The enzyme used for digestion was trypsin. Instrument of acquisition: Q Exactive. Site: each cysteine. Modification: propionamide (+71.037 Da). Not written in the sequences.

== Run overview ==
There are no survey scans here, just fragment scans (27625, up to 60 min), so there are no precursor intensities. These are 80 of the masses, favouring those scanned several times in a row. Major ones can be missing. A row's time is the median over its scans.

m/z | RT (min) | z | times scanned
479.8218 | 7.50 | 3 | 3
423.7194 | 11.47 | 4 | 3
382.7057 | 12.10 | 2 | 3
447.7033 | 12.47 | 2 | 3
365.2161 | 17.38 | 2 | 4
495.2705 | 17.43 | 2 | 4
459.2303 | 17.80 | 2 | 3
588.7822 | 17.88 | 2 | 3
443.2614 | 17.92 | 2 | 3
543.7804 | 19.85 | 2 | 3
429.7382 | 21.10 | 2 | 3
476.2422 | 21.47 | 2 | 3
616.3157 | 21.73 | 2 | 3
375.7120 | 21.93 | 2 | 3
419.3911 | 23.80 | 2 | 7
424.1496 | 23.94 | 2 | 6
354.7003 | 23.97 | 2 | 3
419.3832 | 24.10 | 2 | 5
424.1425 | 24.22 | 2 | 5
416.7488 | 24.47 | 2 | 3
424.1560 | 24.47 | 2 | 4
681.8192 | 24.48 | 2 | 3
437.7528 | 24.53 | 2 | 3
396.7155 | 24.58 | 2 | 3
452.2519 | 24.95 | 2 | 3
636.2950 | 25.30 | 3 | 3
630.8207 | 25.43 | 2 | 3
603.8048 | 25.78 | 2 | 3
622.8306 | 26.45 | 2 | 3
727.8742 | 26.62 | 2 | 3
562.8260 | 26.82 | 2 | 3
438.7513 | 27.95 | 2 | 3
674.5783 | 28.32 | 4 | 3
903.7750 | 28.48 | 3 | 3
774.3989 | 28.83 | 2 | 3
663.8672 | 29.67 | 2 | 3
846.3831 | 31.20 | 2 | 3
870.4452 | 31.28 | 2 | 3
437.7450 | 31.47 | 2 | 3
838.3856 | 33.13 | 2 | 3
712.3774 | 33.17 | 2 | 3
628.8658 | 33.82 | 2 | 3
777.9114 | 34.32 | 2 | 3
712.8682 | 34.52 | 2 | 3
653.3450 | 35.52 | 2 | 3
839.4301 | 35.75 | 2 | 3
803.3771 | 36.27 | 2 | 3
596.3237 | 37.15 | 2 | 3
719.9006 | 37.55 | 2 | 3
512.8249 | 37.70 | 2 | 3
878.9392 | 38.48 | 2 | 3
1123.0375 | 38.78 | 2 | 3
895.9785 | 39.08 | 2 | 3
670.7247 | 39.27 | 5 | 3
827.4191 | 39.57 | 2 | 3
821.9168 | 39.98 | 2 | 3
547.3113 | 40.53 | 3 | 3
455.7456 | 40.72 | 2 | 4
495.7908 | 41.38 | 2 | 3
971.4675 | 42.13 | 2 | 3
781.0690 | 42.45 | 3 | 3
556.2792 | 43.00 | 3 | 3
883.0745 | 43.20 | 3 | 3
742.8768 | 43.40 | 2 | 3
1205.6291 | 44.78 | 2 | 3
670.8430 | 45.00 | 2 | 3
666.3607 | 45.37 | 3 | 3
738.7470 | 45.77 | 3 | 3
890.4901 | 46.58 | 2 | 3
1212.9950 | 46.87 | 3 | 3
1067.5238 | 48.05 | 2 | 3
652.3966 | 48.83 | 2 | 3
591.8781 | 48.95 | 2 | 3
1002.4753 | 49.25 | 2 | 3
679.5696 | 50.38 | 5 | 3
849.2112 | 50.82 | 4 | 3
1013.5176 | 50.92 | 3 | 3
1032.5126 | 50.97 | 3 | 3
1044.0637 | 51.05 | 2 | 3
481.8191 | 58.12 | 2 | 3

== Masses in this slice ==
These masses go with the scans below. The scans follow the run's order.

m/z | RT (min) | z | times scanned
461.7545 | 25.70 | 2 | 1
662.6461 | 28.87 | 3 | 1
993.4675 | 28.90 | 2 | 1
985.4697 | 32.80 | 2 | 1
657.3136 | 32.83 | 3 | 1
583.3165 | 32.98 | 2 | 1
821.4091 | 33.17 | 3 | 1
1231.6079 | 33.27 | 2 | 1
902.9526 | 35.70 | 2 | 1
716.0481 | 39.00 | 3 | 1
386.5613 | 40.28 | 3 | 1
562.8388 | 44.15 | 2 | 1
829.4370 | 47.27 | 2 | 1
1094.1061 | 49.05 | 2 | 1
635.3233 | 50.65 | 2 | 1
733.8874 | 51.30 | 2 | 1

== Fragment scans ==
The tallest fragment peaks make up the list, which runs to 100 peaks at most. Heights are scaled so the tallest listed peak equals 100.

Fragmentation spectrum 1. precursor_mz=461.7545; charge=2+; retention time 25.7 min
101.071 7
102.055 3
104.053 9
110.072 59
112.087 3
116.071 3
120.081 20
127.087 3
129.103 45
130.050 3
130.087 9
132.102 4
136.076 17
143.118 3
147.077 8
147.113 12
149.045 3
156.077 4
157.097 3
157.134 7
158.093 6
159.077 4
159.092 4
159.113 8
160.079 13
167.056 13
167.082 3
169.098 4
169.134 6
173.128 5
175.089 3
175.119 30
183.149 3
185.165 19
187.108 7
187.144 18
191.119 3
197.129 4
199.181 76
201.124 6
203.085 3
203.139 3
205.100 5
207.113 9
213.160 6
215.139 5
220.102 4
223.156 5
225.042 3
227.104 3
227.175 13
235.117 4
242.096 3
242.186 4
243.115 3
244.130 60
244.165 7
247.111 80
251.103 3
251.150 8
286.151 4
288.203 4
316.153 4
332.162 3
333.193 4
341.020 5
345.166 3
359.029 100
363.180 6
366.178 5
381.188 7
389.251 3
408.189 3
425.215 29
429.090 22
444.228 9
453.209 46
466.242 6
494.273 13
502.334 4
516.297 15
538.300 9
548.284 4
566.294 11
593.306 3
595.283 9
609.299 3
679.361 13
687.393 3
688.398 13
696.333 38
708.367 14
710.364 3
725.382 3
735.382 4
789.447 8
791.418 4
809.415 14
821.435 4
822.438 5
Assigned peaks:
147.077 → y1 +Q
244.130 → y2 +P
381.188 → y3 +H
494.273 → y4 +L
609.299 → y5 +D
696.333 → y6 +S
809.415 → y7 +L
227.175 → b2 +LL
130.050 → y1-NH3
227.104 → y2-NH3
363.180 → y3-H2O
199.181 → a2
316.153 → int LSD
366.178 → int DLH
453.209 → int SDLH
101.071 → immonium Q
110.072 → immonium H
Possible identities:
1. LLSDLHPQ	99%

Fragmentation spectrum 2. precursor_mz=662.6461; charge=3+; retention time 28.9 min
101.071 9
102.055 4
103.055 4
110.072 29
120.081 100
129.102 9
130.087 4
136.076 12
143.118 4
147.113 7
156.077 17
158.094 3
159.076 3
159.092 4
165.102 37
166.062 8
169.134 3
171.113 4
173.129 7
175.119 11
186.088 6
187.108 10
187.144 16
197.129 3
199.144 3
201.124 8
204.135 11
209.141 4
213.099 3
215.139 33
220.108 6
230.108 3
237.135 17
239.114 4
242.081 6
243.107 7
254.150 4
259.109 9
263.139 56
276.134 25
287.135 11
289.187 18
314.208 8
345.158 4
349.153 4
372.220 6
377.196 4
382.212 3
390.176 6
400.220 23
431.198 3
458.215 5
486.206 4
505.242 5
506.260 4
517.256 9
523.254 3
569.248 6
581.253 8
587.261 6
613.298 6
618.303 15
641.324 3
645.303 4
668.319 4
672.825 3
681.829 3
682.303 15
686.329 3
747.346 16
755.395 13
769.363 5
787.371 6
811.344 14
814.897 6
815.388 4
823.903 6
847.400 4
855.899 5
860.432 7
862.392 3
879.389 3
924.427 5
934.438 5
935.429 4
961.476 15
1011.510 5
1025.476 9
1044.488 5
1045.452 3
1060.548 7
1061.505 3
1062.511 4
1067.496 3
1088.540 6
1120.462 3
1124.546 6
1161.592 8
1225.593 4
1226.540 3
Assigned peaks:
175.119 → y1 +R
377.196 → y3 +MA
581.253 → y5 +GM[+15.9949]
682.303 → y6 +T
811.344 → y7 +E
924.427 → y8 +I
1025.476 → y9 +T
1124.546 → y10 +V
1225.593 → y11 +T
613.298 → y11^2
681.829 → y12^2 +H
855.899 → y15^2 +YGQ
276.134 → b2 +FQ
862.392 → b7
1062.511 → b9 +VT
158.094 → y1-NH3
517.256 → y5-CH4SO
618.303 → y6-CH4SO
747.346 → y7-CH4SO
860.432 → y8-CH4SO
961.476 → y9-CH4SO
1060.548 → y10-CH4SO
1161.592 → y11-CH4SO
672.825 → y12-H2O^2
823.903 → y15-CH4SO^2
259.109 → b2-NH3
1044.488 → b9-H2O
314.208 → int VTI
349.153 → int QYG
486.206 → int YGQH
101.071 → immonium Q
102.055 → immonium E
110.072 → immonium H
120.081 → immonium F
136.076 → immonium Y
Possible identities:
1. FQYGQHTVTIETGM[+15.9949]MAR	95%

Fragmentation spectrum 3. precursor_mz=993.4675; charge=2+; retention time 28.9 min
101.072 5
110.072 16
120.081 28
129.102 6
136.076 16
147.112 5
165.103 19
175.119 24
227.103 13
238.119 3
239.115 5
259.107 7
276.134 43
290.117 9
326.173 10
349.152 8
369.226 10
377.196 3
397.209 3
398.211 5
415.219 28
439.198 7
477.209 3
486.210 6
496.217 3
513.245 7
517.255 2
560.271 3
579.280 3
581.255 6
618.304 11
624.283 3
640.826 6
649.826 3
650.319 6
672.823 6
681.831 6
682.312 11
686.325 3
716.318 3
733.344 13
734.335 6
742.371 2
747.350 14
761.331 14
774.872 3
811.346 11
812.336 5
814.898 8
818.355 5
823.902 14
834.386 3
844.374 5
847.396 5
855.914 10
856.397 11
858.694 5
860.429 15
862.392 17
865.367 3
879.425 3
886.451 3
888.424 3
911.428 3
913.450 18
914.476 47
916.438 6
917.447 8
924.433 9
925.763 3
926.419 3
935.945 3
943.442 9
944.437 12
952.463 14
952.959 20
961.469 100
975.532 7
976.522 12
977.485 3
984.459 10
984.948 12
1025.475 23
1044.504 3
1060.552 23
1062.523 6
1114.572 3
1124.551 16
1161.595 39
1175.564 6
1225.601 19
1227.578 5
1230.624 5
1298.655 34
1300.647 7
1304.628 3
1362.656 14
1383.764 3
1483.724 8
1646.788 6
The same neutral mass as scan 2, at another charge and at about the same time. The peaks in common include scan 2's y6, y7, y8, y9, y10, y11, y12^2 and y15^2.
Assigned peaks:
175.119 → y1 +R
377.196 → y3 +MA
581.255 → y5 +GM[+15.9949]
682.312 → y6 +T
811.346 → y7 +E
924.433 → y8 +I
1025.475 → y9 +T
513.245 → y9^2
1124.551 → y10 +V
1225.601 → y11 +T
1362.656 → y12 +H
681.831 → y12^2
855.914 → y15^2 +YGQ
276.134 → b2 +FQ
439.198 → b3 +Y
496.217 → b4 +G
624.283 → b5 +Q
761.331 → b6 +H
862.392 → b7 +T
961.469 → b8 +V
1175.564 → b10 +TI
1304.628 → b11 +E
517.255 → y5-CH4SO
618.304 → y6-CH4SO
747.350 → y7-CH4SO
860.429 → y8-CH4SO
1060.552 → y10-CH4SO
1161.595 → y11-CH4SO
1298.655 → y12-CH4SO
672.823 → y12-H2O^2
823.902 → y15-CH4SO^2
847.396 → y15-NH3^2
911.428 → y16-NH3^2
259.107 → b2-NH3
844.374 → b7-H2O
943.442 → b8-H2O
944.437 → b8-NH3
1044.504 → b9-H2O
579.280 → b10-H2O^2
733.344 → a6
984.459 → p-H2O^2
984.948 → p-NH3^2
239.115 → int HT
349.152 → int QYG
477.209 → int QYGQ
486.210 → int YGQH
101.072 → immonium Q
110.072 → immonium H
120.081 → immonium F
136.076 → immonium Y
Possible identities:
1. FQYGQHTVTIETGM[+15.9949]MAR	85%
2. FQYGQHTVTIETGMM[+15.9949]AR	10%

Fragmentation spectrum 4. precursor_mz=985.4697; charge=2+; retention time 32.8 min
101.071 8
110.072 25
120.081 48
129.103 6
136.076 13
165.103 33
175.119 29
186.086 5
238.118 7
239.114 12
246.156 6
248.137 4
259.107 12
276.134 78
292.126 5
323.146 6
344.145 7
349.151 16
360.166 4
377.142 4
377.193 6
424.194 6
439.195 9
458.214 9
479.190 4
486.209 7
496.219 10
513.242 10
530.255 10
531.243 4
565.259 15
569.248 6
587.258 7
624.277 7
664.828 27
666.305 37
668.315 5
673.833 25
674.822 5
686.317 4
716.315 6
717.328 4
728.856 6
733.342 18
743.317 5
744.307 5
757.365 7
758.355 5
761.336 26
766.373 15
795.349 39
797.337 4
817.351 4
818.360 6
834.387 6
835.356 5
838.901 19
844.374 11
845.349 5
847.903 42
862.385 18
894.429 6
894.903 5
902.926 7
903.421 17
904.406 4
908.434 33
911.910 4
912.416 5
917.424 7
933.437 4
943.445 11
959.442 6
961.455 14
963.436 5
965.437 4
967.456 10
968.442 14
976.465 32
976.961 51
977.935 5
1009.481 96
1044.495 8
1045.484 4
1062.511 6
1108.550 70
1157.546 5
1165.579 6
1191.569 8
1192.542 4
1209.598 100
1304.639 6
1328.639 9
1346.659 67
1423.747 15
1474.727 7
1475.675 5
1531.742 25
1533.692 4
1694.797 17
Relative to scan 2, this peptide measures about 15.99 Da lighter. Recurring here: scan 2's b2, b7, b9, y1 and y3. Moved by the same mass: scan 2's y5 to 565.259, y6 to 666.305, y7 to 795.349, y8 to 908.434, y9 to 1009.481.
Assigned peaks:
175.119 → y1 +R
246.156 → y2 +A
377.193 → y3 +M
565.259 → y5 +GM
666.305 → y6 +T
795.349 → y7 +E
908.434 → y8 +I
1009.481 → y9 +T
1108.550 → y10 +V
1209.598 → y11 +T
1346.659 → y12 +H
673.833 → y12^2
1474.727 → y13 +Q
1531.742 → y14 +G
766.373 → y14^2
1694.797 → y15 +Y
847.903 → y15^2
276.134 → b2 +FQ
439.195 → b3 +Y
496.219 → b4 +G
624.277 → b5 +Q
761.336 → b6 +H
862.385 → b7 +T
961.455 → b8 +V
1062.511 → b9 +T
1304.639 → b11 +IE
1328.639 → y12-H2O
664.828 → y12-H2O^2
728.856 → y13-H2O^2
757.365 → y14-H2O^2
838.901 → y15-H2O^2
902.926 → y16-H2O^2
903.421 → y16-NH3^2
259.107 → b2-NH3
479.190 → b4-NH3
744.307 → b6-NH3
844.374 → b7-H2O
943.445 → b8-H2O
1044.495 → b9-H2O
1045.484 → b9-NH3
248.137 → a2
733.342 → a6
834.387 → a7
976.465 → p-H2O^2
976.961 → p-NH3^2
186.086 → int GQ
239.114 → int HT
323.146 → int GQH
349.151 → int QYG
424.194 → int GQHT
486.209 → int YGQH
101.071 → immonium Q
110.072 → immonium H
120.081 → immonium F
136.076 → immonium Y
Possible identities:
1. FQYGQHTVTIETGMMAR	99%

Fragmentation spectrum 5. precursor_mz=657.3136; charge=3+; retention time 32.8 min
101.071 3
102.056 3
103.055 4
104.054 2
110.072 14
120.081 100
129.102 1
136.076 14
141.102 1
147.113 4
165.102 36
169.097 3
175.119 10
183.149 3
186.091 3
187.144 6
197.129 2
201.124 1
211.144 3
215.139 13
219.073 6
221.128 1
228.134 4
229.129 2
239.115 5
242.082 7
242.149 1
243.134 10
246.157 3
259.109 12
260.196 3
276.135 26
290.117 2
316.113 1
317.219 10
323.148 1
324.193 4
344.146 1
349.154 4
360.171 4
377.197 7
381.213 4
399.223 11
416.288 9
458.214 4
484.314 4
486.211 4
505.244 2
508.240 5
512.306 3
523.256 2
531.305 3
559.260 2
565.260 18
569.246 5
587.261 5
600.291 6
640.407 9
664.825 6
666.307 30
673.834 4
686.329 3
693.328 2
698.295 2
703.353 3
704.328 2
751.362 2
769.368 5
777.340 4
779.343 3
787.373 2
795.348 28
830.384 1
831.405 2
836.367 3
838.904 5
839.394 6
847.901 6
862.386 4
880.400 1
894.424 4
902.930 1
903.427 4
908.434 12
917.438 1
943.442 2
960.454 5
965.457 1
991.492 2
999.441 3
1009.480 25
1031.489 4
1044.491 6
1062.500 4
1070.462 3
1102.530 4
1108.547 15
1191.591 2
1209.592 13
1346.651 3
Same neutral mass as scan 4, at another charge and at about the same time. The peaks in common include scan 4's y7, y8, y9, y10, y11, y12, y12^2 and y15^2.
Assigned peaks:
175.119 → y1 +R
246.157 → y2 +A
377.197 → y3 +M
508.240 → y4 +M
565.260 → y5 +G
666.307 → y6 +T
795.348 → y7 +E
908.434 → y8 +I
1009.480 → y9 +T
505.244 → y9^2
1108.547 → y10 +V
1209.592 → y11 +T
1346.651 → y12 +H
673.834 → y12^2
847.901 → y15^2 +YGQ
276.135 → b2 +FQ
862.386 → b7
1062.500 → b9 +VT
229.129 → y2-NH3
360.171 → y3-NH3
777.340 → y7-H2O
1191.591 → y11-H2O
664.825 → y12-H2O^2
838.904 → y15-H2O^2
839.394 → y15-NH3^2
902.930 → y16-H2O^2
903.427 → y16-NH3^2
259.109 → b2-NH3
943.442 → b8-H2O
1044.491 → b9-H2O
187.144 → int TI-CO
197.129 → int TI-H2O
201.124 → int TV
215.139 → int TI
239.115 → int HT
243.134 → int IE
290.117 → int TGM
323.148 → int GQH
349.154 → int QYG
486.211 → int YGQH
101.071 → immonium Q
102.056 → immonium E
104.054 → immonium M
110.072 → immonium H
120.081 → immonium F
136.076 → immonium Y
Possible identities:
1. FQYGQHTVTIETGMMAR	99%

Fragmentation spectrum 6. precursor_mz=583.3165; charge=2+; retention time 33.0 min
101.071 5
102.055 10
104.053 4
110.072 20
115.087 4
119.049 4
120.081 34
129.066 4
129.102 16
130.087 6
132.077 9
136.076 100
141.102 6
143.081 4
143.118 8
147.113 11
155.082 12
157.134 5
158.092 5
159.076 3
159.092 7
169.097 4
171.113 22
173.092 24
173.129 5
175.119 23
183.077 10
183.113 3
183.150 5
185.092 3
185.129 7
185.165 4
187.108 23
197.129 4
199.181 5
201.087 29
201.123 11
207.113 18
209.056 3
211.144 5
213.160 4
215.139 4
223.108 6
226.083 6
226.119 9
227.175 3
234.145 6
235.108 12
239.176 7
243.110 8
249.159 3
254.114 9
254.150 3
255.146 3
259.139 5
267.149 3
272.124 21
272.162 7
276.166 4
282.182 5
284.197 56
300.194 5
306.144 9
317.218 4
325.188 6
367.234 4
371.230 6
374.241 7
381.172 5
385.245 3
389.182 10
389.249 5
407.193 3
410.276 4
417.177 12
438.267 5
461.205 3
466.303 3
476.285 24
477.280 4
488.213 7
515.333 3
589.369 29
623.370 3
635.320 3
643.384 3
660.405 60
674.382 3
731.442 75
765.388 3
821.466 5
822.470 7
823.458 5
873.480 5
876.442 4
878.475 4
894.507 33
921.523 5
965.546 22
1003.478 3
Assigned peaks:
175.119 → y1 +R
276.166 → y2 +T
389.249 → y3 +L
476.285 → y4 +S
589.369 → y5 +L
660.405 → y6 +A
731.442 → y7 +A
894.507 → y8 +Y
965.546 → y9 +A
201.087 → b2 +EA
272.124 → b3 +A
158.092 → y1-NH3
259.139 → y2-NH3
643.384 → y6-NH3
183.077 → b2-H2O
254.114 → b3-H2O
417.177 → b4-H2O
488.213 → b5-H2O
102.055 → a1
173.092 → a2
115.087 → int AA-CO
143.081 → int AA
157.134 → int AL-CO
173.129 → int LS-CO
183.113 → int LS-H2O
185.129 → int AL
197.129 → int LT-H2O
201.123 → int LS
207.113 → int AY-CO
215.139 → int LT
235.108 → int AY
254.150 → int ALS-H2O
272.162 → int ALS
306.144 → int AAY
385.245 → int ALSL
136.076 → immonium Y
Possible identities:
1. EAAYAALSLTR	99%

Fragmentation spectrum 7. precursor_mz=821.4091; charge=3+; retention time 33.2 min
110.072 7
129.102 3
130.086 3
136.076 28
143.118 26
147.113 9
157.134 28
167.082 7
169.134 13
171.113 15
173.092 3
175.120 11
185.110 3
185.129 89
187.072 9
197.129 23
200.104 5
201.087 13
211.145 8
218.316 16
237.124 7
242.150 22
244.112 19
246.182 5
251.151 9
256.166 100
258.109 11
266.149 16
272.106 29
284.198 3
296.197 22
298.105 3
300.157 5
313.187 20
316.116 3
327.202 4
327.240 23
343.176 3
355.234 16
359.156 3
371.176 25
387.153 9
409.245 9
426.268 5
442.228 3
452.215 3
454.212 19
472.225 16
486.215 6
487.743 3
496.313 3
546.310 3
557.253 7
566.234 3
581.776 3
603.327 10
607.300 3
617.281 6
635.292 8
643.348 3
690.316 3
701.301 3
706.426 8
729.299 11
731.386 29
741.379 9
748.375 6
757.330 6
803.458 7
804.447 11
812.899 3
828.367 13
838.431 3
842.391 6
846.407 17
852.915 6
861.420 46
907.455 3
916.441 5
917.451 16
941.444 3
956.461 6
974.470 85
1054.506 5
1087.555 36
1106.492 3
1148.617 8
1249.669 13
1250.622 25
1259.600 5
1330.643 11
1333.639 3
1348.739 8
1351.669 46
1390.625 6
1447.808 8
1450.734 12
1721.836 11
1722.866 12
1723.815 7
Assigned peaks:
147.113 → y1 +K
246.182 → y2 +V
409.245 → y3 +Y
546.310 → y4 +H
603.327 → y5 +G
731.386 → y7 +GA
846.407 → y8 +D
917.451 → y9 +A
974.470 → y10 +G
487.743 → y10^2
1087.555 → y11 +I
1250.622 → y12 +Y
1351.669 → y13 +T
1450.734 → y14 +V
812.899 → y15^2 +C
1721.836 → y16 +P
861.420 → y16^2
185.129 → b2 +IA
256.166 → b3 +A
355.234 → b4 +V
426.268 → b5 +A
741.379 → b8 +EGE
838.431 → b9 +P
129.102 → y1-H2O
130.086 → y1-NH3
956.461 → y10-H2O
852.915 → y16-NH3^2
157.134 → a2
327.240 → a4
143.118 → int AV-CO
171.113 → int AV
173.092 → int AE-CO
187.072 → int EG
201.087 → int AE
242.150 → int AAV
244.112 → int PC-CO
258.109 → int AEG
272.106 → int PC
298.105 → int EGE-H2O
300.157 → int VAE
313.187 → int AAVA
316.116 → int EGE
371.176 → int PCV
387.153 → int AEGE
472.225 → int PCVT
635.292 → int PCVTY
748.375 → int PCVTYI
110.072 → immonium H
136.076 → immonium Y
Possible identities:
1. IAAVAEGEPCVTYIGADGAGHYVK	99%

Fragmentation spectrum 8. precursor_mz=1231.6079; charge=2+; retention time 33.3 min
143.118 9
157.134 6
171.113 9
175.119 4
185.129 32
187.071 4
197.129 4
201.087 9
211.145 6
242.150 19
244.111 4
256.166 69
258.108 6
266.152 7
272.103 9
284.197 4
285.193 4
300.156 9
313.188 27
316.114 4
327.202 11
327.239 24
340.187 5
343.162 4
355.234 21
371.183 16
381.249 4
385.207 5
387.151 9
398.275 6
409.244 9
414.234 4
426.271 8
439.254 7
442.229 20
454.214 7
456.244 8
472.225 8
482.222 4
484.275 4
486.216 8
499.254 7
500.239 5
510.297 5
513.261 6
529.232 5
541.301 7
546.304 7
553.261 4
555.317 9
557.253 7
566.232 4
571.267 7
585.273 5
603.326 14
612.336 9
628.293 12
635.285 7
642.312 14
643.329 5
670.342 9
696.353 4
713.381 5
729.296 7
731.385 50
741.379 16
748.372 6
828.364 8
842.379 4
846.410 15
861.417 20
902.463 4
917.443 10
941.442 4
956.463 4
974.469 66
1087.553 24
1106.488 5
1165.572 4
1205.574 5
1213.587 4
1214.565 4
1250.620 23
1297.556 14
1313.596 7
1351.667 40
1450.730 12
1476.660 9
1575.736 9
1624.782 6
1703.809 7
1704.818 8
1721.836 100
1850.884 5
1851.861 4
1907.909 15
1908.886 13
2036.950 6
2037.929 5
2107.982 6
The same neutral mass as scan 7, in a different charge state and at about the same time. The peaks in common include scan 7's y9, y10, y11, y12, y13, y14, y16 and y16^2.
Assigned peaks:
409.244 → y3 +YVK
546.304 → y4 +H
603.326 → y5 +G
731.385 → y7 +GA
846.410 → y8 +D
917.443 → y9 +A
974.469 → y10 +G
1087.553 → y11 +I
1250.620 → y12 +Y
1351.667 → y13 +T
1450.730 → y14 +V
1624.782 → y15 +C
1721.836 → y16 +P
861.417 → y16^2
1850.884 → y17 +E
1907.909 → y18 +G
2036.950 → y19 +E
2107.982 → y20 +A
185.129 → b2 +IA
256.166 → b3 +A
355.234 → b4 +V
426.271 → b5 +A
555.317 → b6 +E
612.336 → b7 +G
741.379 → b8 +E
956.463 → y10-H2O
1703.809 → y16-H2O
1704.818 → y16-NH3
157.134 → a2
327.239 → a4
398.275 → a5
713.381 → a8
143.118 → int AV-CO
171.113 → int AV
187.071 → int EG
201.087 → int AE
242.150 → int AAV
258.108 → int AEG
300.156 → int VAE
313.188 → int AAVA
316.114 → int EGE
387.151 → int AEGE
472.225 → int PCVT
635.285 → int PCVTY
748.372 → int PCVTYI
Possible identities:
1. IAAVAEGEPCVTYIGADGAGHYVK	99%

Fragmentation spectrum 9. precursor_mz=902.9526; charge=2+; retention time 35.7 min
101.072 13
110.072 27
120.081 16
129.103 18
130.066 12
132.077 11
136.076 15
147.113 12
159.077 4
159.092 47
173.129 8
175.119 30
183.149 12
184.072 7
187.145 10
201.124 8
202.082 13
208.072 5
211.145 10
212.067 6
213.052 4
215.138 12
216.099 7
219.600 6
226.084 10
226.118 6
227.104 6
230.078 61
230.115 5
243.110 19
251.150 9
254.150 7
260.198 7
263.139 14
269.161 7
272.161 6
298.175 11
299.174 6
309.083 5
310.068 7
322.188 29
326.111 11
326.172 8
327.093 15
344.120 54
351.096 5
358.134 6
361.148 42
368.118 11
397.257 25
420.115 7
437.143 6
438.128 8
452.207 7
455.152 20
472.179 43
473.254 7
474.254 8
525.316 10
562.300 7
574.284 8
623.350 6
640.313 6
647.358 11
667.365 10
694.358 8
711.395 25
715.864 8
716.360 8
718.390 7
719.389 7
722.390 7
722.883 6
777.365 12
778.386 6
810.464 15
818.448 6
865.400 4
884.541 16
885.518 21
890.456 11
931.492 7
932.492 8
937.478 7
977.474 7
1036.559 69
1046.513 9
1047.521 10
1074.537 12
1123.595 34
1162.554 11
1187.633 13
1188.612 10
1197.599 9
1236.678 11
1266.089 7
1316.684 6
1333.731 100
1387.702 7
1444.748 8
Assigned peaks:
147.113 → y1 +K
260.198 → y2 +L
397.257 → y3 +H
525.316 → y4 +Q
711.395 → y5 +W
810.464 → y6 +V
1036.559 → y8 +PE
1123.595 → y9 +S
562.300 → y9^2
1236.678 → y10 +L
1333.731 → y11 +P
667.365 → y11^2
230.078 → b2 +ND
344.120 → b3 +N
472.179 → b4 +Q
129.103 → y1-H2O
722.390 → y12-H2O^2
722.883 → y12-NH3^2
212.067 → b2-H2O
213.052 → b2-NH3
326.111 → b3-H2O
327.093 → b3-NH3
455.152 → b4-NH3
202.082 → a2
173.129 → int LS-CO
183.149 → int PL-CO
201.124 → int LS
211.145 → int PL
226.118 → int QP
227.104 → int PE
243.110 → int NQ
251.150 → int HL
298.175 → int PLS
326.172 → int PEV
358.134 → int DNQ
452.207 → int WQH
640.313 → int PEVWQ
777.365 → int PEVWQH
101.072 → immonium Q
110.072 → immonium H
159.092 → immonium W
Possible identities:
1. NDNQPLSPEVWQHLK	99%

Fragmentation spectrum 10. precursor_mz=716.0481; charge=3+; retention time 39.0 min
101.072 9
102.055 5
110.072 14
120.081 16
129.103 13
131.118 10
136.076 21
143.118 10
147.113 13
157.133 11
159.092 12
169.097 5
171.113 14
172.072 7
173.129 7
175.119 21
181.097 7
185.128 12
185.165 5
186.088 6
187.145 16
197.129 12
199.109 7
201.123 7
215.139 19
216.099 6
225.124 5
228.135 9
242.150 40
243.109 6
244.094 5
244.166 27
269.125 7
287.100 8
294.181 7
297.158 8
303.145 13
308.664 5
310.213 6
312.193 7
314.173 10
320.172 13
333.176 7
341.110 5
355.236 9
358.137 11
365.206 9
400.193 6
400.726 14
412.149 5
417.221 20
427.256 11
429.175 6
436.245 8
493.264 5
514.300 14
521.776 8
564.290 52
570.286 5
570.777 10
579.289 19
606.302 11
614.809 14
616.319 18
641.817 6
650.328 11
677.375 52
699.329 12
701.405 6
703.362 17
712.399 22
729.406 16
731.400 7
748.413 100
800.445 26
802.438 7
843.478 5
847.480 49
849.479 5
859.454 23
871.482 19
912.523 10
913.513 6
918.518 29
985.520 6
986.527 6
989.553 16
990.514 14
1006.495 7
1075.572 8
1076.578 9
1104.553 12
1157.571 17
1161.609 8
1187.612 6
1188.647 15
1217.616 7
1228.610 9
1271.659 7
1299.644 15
Assigned peaks:
175.119 → y1 +R
564.290 → y4 +FNQ
677.375 → y5 +L
748.413 → y6 +A
847.480 → y7 +V
918.518 → y8 +A
989.553 → y9 +A
1161.609 → y11 +GD
320.172 → b2 +YR
417.221 → b3 +P
616.319 → b5 +AQ
308.664 → b5^2
729.406 → b6 +L
365.206 → b6^2
800.445 → b7 +A
400.726 → b7^2
871.482 → b8 +A
436.245 → b8^2
985.520 → b9 +N
493.264 → b9^2
521.776 → b10^2 +G
1157.571 → b11 +D
579.289 → b11^2
1228.610 → b12 +A
614.809 → b12^2
1299.644 → b13 +A
650.328 → b13^2
303.145 → b2-NH3
570.286 → b11-H2O^2
570.777 → b11-NH3^2
641.817 → b13-NH3^2
1271.659 → a13
143.118 → int AV-CO
157.133 → int LA-CO
169.097 → int PA
171.113 → int AV
172.072 → int NG
185.128 → int LA
186.088 → int AN
242.150 → int QL
243.109 → int NQ
244.094 → int GDA
287.100 → int NGD
297.158 → int PAQ
355.236 → int AVAL
358.137 → int ANGD
101.072 → immonium Q
120.081 → immonium F
136.076 → immonium Y
986.527 → b9 M+1
Possible identities:
1. YRPAQLAANGDAAVALFNQR	99%

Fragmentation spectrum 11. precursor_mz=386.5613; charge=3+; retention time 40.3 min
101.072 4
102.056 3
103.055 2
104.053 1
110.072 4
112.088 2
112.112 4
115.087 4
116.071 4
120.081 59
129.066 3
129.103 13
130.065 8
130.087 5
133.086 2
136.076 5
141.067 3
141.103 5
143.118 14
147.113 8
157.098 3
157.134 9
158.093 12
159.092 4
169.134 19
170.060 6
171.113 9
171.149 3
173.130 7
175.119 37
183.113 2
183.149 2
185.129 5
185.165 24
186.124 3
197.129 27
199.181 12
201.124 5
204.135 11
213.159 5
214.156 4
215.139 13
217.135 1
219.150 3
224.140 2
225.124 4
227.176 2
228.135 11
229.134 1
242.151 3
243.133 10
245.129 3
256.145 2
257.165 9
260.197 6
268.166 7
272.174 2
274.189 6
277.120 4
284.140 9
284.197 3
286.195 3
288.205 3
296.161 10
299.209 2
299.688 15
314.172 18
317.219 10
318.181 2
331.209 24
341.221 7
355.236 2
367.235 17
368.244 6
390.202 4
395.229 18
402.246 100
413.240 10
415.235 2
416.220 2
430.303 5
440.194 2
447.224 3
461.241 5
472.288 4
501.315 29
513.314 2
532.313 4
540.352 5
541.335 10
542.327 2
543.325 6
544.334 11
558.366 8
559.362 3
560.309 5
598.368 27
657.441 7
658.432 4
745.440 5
Assigned peaks:
175.119 → y1 +R
274.189 → y2 +V
331.209 → y3 +G
402.246 → y4 +A
501.315 → y5 +V
598.368 → y6 +P
299.688 → y6^2
745.440 → y7 +F
243.133 → b2 +EL
314.172 → b3 +A
413.240 → b4 +V
560.309 → b5 +F
158.093 → y1-NH3
225.124 → b2-H2O
296.161 → b3-H2O
395.229 → b4-H2O
102.056 → a1
215.139 → a2
532.313 → a5
101.072 → int AG-CO
129.066 → int AG
129.103 → int GV-CO
143.118 → int AV-CO
157.098 → int GV
157.134 → int LA-CO
169.134 → int PV-CO
171.113 → int AV
185.129 → int LA
197.129 → int PV
217.135 → int FP-CO
228.135 → int VAG
245.129 → int FP
268.166 → int PVA
284.197 → int LAV
318.181 → int AVF
415.235 → int AVFP
112.088 → immonium R-NH3
120.081 → immonium F
Possible identities:
1. ELAVFPVAGVR	99%

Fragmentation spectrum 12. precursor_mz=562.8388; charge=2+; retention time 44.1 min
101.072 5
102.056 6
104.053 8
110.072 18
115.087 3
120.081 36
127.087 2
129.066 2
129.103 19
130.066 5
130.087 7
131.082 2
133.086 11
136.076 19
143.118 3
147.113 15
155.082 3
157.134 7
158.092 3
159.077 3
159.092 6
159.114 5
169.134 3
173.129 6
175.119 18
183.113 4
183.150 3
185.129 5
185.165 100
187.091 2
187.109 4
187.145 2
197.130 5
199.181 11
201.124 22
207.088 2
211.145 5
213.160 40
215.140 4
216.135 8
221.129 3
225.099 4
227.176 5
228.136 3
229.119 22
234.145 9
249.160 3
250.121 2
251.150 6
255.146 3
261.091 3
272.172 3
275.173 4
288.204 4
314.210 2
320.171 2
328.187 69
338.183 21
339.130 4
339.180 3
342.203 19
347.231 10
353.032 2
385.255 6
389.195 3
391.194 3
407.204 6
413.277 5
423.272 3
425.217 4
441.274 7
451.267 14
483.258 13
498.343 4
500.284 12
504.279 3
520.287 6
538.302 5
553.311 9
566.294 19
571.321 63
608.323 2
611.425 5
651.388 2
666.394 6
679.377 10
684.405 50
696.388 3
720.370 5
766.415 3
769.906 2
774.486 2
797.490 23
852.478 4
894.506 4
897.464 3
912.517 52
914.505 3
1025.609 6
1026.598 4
Assigned peaks:
147.113 → y1 +K
234.145 → y2 +S
347.231 → y3 +I
571.321 → y5 +SH
684.405 → y6 +I
797.490 → y7 +L
912.517 → y8 +D
1025.609 → y9 +L
213.160 → b2 +VL
328.187 → b3 +D
441.274 → b4 +L
129.103 → y1-H2O
130.087 → y1-NH3
216.135 → y2-H2O
553.311 → y5-H2O
666.394 → y6-H2O
894.506 → y8-H2O
185.165 → a2
413.277 → a4
173.129 → int IS-CO
183.113 → int IS-H2O
199.181 → int LI-CO
201.124 → int IS
207.088 → int SH-H2O
225.099 → int SH
227.176 → int LI
229.119 → int LD
251.150 → int HI
314.210 → int LIS
320.171 → int ISH-H2O
338.183 → int ISH
342.203 → int LDL
425.217 → int SHIS
451.267 → int LISH
110.072 → immonium H
Possible identities:
1. VLDLISHISK	99%

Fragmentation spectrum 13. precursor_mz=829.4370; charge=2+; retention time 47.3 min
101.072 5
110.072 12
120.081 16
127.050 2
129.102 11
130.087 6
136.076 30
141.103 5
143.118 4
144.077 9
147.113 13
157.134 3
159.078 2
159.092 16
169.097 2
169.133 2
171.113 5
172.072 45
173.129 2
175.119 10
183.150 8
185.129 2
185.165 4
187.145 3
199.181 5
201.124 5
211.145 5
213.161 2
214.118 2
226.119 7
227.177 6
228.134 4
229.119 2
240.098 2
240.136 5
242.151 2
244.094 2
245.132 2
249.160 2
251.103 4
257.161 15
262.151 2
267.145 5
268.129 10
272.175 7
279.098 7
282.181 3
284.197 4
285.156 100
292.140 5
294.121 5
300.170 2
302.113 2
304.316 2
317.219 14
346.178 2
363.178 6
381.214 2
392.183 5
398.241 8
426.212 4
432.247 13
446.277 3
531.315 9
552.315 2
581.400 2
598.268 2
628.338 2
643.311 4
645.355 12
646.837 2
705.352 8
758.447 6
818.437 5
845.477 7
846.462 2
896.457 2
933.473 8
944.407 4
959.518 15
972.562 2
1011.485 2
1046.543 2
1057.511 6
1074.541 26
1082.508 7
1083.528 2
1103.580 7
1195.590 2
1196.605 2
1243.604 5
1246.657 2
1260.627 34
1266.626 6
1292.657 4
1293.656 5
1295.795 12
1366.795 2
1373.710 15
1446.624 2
Assigned peaks:
147.113 → y1 +K
317.219 → y3 +GI
432.247 → y4 +D
531.315 → y5 +V
645.355 → y6 +N
758.447 → y7 +L
845.477 → y8 +S
959.518 → y9 +N
1074.541 → y10 +D
1260.627 → y11 +W
1373.710 → y12 +L
172.072 → b2 +NG
285.156 → b3 +L
398.241 → b4 +L
129.102 → y1-H2O
130.087 → y1-NH3
1057.511 → y10-NH3
1243.604 → y11-NH3
267.145 → b3-H2O
268.129 → b3-NH3
381.214 → b4-NH3
144.077 → a2
257.161 → a3
143.118 → int GL-CO
171.113 → int GL
173.129 → int SL-CO
199.181 → int LL-CO
201.124 → int SL
214.118 → int NV
227.177 → int LL
228.134 → int LN
272.175 → int LW-CO
284.197 → int GLL
300.170 → int LW
302.113 → int WD
159.092 → immonium W
Possible identities:
1. NGLLWDNSLNVDGIK	90%

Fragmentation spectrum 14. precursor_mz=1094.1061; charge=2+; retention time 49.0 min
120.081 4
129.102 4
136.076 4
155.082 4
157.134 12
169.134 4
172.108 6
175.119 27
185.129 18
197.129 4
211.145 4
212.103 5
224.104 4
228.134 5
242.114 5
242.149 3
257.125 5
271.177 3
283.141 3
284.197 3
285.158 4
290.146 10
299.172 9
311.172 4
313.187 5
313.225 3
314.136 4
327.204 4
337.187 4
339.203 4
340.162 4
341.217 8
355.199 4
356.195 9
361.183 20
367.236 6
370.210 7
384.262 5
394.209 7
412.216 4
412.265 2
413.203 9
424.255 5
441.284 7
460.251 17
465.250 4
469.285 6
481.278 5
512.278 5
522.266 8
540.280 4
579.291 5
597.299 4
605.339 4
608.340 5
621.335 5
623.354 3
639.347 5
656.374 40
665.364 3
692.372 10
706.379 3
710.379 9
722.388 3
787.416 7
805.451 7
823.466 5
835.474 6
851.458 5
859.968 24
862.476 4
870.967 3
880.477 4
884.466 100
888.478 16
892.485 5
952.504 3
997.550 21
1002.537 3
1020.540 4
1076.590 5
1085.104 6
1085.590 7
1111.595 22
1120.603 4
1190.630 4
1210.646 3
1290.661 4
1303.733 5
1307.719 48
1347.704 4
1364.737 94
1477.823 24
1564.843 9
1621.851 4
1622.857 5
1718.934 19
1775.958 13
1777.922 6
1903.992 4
Assigned peaks:
175.119 → y1 +R
290.146 → y2 +D
361.183 → y3 +A
460.251 → y4 +V
656.374 → y6 +PV
787.416 → y7 +M
884.466 → y8 +P
997.550 → y9 +L
1111.595 → y10 +N
1210.646 → y11 +V
1307.719 → y12 +P
1364.737 → y13 +G
1477.823 → y14 +L
1564.843 → y15 +S
1621.851 → y16 +G
1718.934 → y17 +P
859.968 → y17^2
1775.958 → y18 +G
888.478 → y18^2
1903.992 → y20 +GA
952.504 → y20^2
185.129 → b2 +AI
284.197 → b3 +V
341.217 → b4 +G
469.285 → b6 +AG
623.354 → b8 +PG
710.379 → b9 +S
823.466 → b10 +L
880.477 → b11 +G
1076.590 → b13 +PV
1190.630 → b14 +N
1303.733 → b15 +L
639.347 → y6-NH3
1347.704 → y13-NH3
851.458 → y17-NH3^2
605.339 → b8-H2O
692.372 → b9-H2O
805.451 → b10-H2O
862.476 → b11-H2O
157.134 → a2
313.225 → a4
441.284 → a6
1085.104 → p-H2O^2
1085.590 → p-NH3^2
155.082 → int GP
169.134 → int PV-CO
197.129 → int PV
211.145 → int LP
212.103 → int GPG
224.104 → int PGS-H2O
228.134 → int NL
242.114 → int PGS
283.141 → int GAGP
285.158 → int VGAG
311.172 → int PVN
327.204 → int VNL
355.199 → int PGSL
367.236 → int LGPV
412.216 → int PGSLG
424.255 → int PVNL
1622.857 → y16 M+1
Possible identities:
1. AIVGAGPGSLGPVNLPMPVVADR	99%

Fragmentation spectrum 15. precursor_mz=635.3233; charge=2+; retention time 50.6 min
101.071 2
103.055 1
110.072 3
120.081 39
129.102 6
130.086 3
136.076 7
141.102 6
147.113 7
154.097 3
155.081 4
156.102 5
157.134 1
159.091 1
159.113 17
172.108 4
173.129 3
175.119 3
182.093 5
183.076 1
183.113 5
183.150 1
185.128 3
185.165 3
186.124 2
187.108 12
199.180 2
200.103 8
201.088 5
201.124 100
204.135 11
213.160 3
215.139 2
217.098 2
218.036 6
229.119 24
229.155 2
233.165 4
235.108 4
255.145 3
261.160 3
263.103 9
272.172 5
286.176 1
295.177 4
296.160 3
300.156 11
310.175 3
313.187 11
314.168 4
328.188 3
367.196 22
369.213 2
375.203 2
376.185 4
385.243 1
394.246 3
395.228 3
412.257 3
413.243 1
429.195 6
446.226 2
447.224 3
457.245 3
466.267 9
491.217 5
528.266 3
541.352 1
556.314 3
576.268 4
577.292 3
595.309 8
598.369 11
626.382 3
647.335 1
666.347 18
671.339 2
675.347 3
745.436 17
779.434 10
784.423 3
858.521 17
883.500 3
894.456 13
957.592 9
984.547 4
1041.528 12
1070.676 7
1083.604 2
Assigned peaks:
147.113 → y1 +K
204.135 → y2 +G
367.196 → y3 +Y
466.267 → y4 +V
595.309 → y5 +E
666.347 → y6 +A
779.434 → y7 +I
894.456 → y8 +D
1041.528 → y9 +F
229.119 → b2 +DI
376.185 → b3 +F
491.217 → b4 +D
129.102 → y1-H2O
130.086 → y1-NH3
186.124 → y2-H2O
187.108 → y2-NH3
201.124 → a2
157.134 → int IA-CO
183.076 → int AE-H2O
185.128 → int IA
201.088 → int AE
233.165 → int IF-CO
235.108 → int FD-CO
261.160 → int IF
263.103 → int FD
300.156 → int DIA
413.243 → int IAEV
447.224 → int FDIA
120.081 → immonium F
136.076 → immonium Y
Possible identities:
1. DIFDIAEVYGK	99%
Likely interfering peptide: QALVIFGGLVPR [z=2] - y1 175.119, b2 200.103, y2 272.172, b3 313.187, b4 412.257, y6 598.369, y7 745.436, y8 858.521, y9 957.592, y10 1070.676

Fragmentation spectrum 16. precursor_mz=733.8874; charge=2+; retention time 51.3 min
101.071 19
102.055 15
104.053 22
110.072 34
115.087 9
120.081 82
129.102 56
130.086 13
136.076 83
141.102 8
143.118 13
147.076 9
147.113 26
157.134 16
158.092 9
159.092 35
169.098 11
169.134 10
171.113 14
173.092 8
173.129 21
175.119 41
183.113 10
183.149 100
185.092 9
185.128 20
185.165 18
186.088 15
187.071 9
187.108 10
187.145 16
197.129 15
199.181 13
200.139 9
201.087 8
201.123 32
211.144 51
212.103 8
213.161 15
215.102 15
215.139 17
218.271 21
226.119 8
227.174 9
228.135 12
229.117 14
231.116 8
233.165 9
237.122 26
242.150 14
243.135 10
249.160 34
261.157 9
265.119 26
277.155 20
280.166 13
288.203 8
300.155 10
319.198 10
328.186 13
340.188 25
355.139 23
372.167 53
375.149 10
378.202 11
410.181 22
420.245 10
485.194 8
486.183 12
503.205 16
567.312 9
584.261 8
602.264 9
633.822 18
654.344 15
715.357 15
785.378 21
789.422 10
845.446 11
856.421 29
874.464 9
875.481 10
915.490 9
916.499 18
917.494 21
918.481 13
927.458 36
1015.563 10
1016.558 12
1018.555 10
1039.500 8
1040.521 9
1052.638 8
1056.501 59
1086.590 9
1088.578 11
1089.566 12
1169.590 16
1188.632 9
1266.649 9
Assigned peaks:
147.113 → y1 +K
319.198 → y3 +TA
420.245 → y4 +T
567.312 → y5 +F
654.344 → y6 +S
785.378 → y7 +M
856.421 → y8 +A
927.458 → y9 +A
1056.501 → y10 +E
1169.590 → y11 +I
1266.649 → y12 +P
633.822 → y12^2
201.123 → b2 +LS
129.102 → y1-H2O
130.086 → y1-NH3
200.139 → y2-H2O
183.113 → b2-H2O
280.166 → b3-H2O
173.129 → a2
340.188 → int PIE
102.055 → immonium E
104.053 → immonium M
120.081 → immonium F
Possible identities:
1. LSPIEAAMSFTTAK	90%

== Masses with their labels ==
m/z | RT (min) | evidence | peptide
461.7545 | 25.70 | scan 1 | LLSDLHPQ
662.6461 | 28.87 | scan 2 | FQYGQHTVTIETGM[+15.9949]MAR
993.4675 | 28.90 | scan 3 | FQYGQHTVTIETGM[+15.9949]MAR (site uncertain)
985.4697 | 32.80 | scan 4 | FQYGQHTVTIETGMMAR
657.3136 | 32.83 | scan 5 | FQYGQHTVTIETGMMAR
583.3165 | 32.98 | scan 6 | EAAYAALSLTR
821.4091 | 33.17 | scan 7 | IAAVAEGEPCVTYIGADGAGHYVK
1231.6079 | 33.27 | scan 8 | IAAVAEGEPCVTYIGADGAGHYVK
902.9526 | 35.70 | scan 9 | NDNQPLSPEVWQHLK
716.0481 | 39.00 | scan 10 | YRPAQLAANGDAAVALFNQR
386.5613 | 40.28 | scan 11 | ELAVFPVAGVR
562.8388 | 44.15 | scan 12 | VLDLISHISK
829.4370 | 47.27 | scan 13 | NGLLWDNSLNVDGIK
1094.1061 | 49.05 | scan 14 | AIVGAGPGSLGPVNLPMPVVADR
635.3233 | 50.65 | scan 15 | DIFDIAEVYGK
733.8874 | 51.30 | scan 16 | LSPIEAAMSFTTAK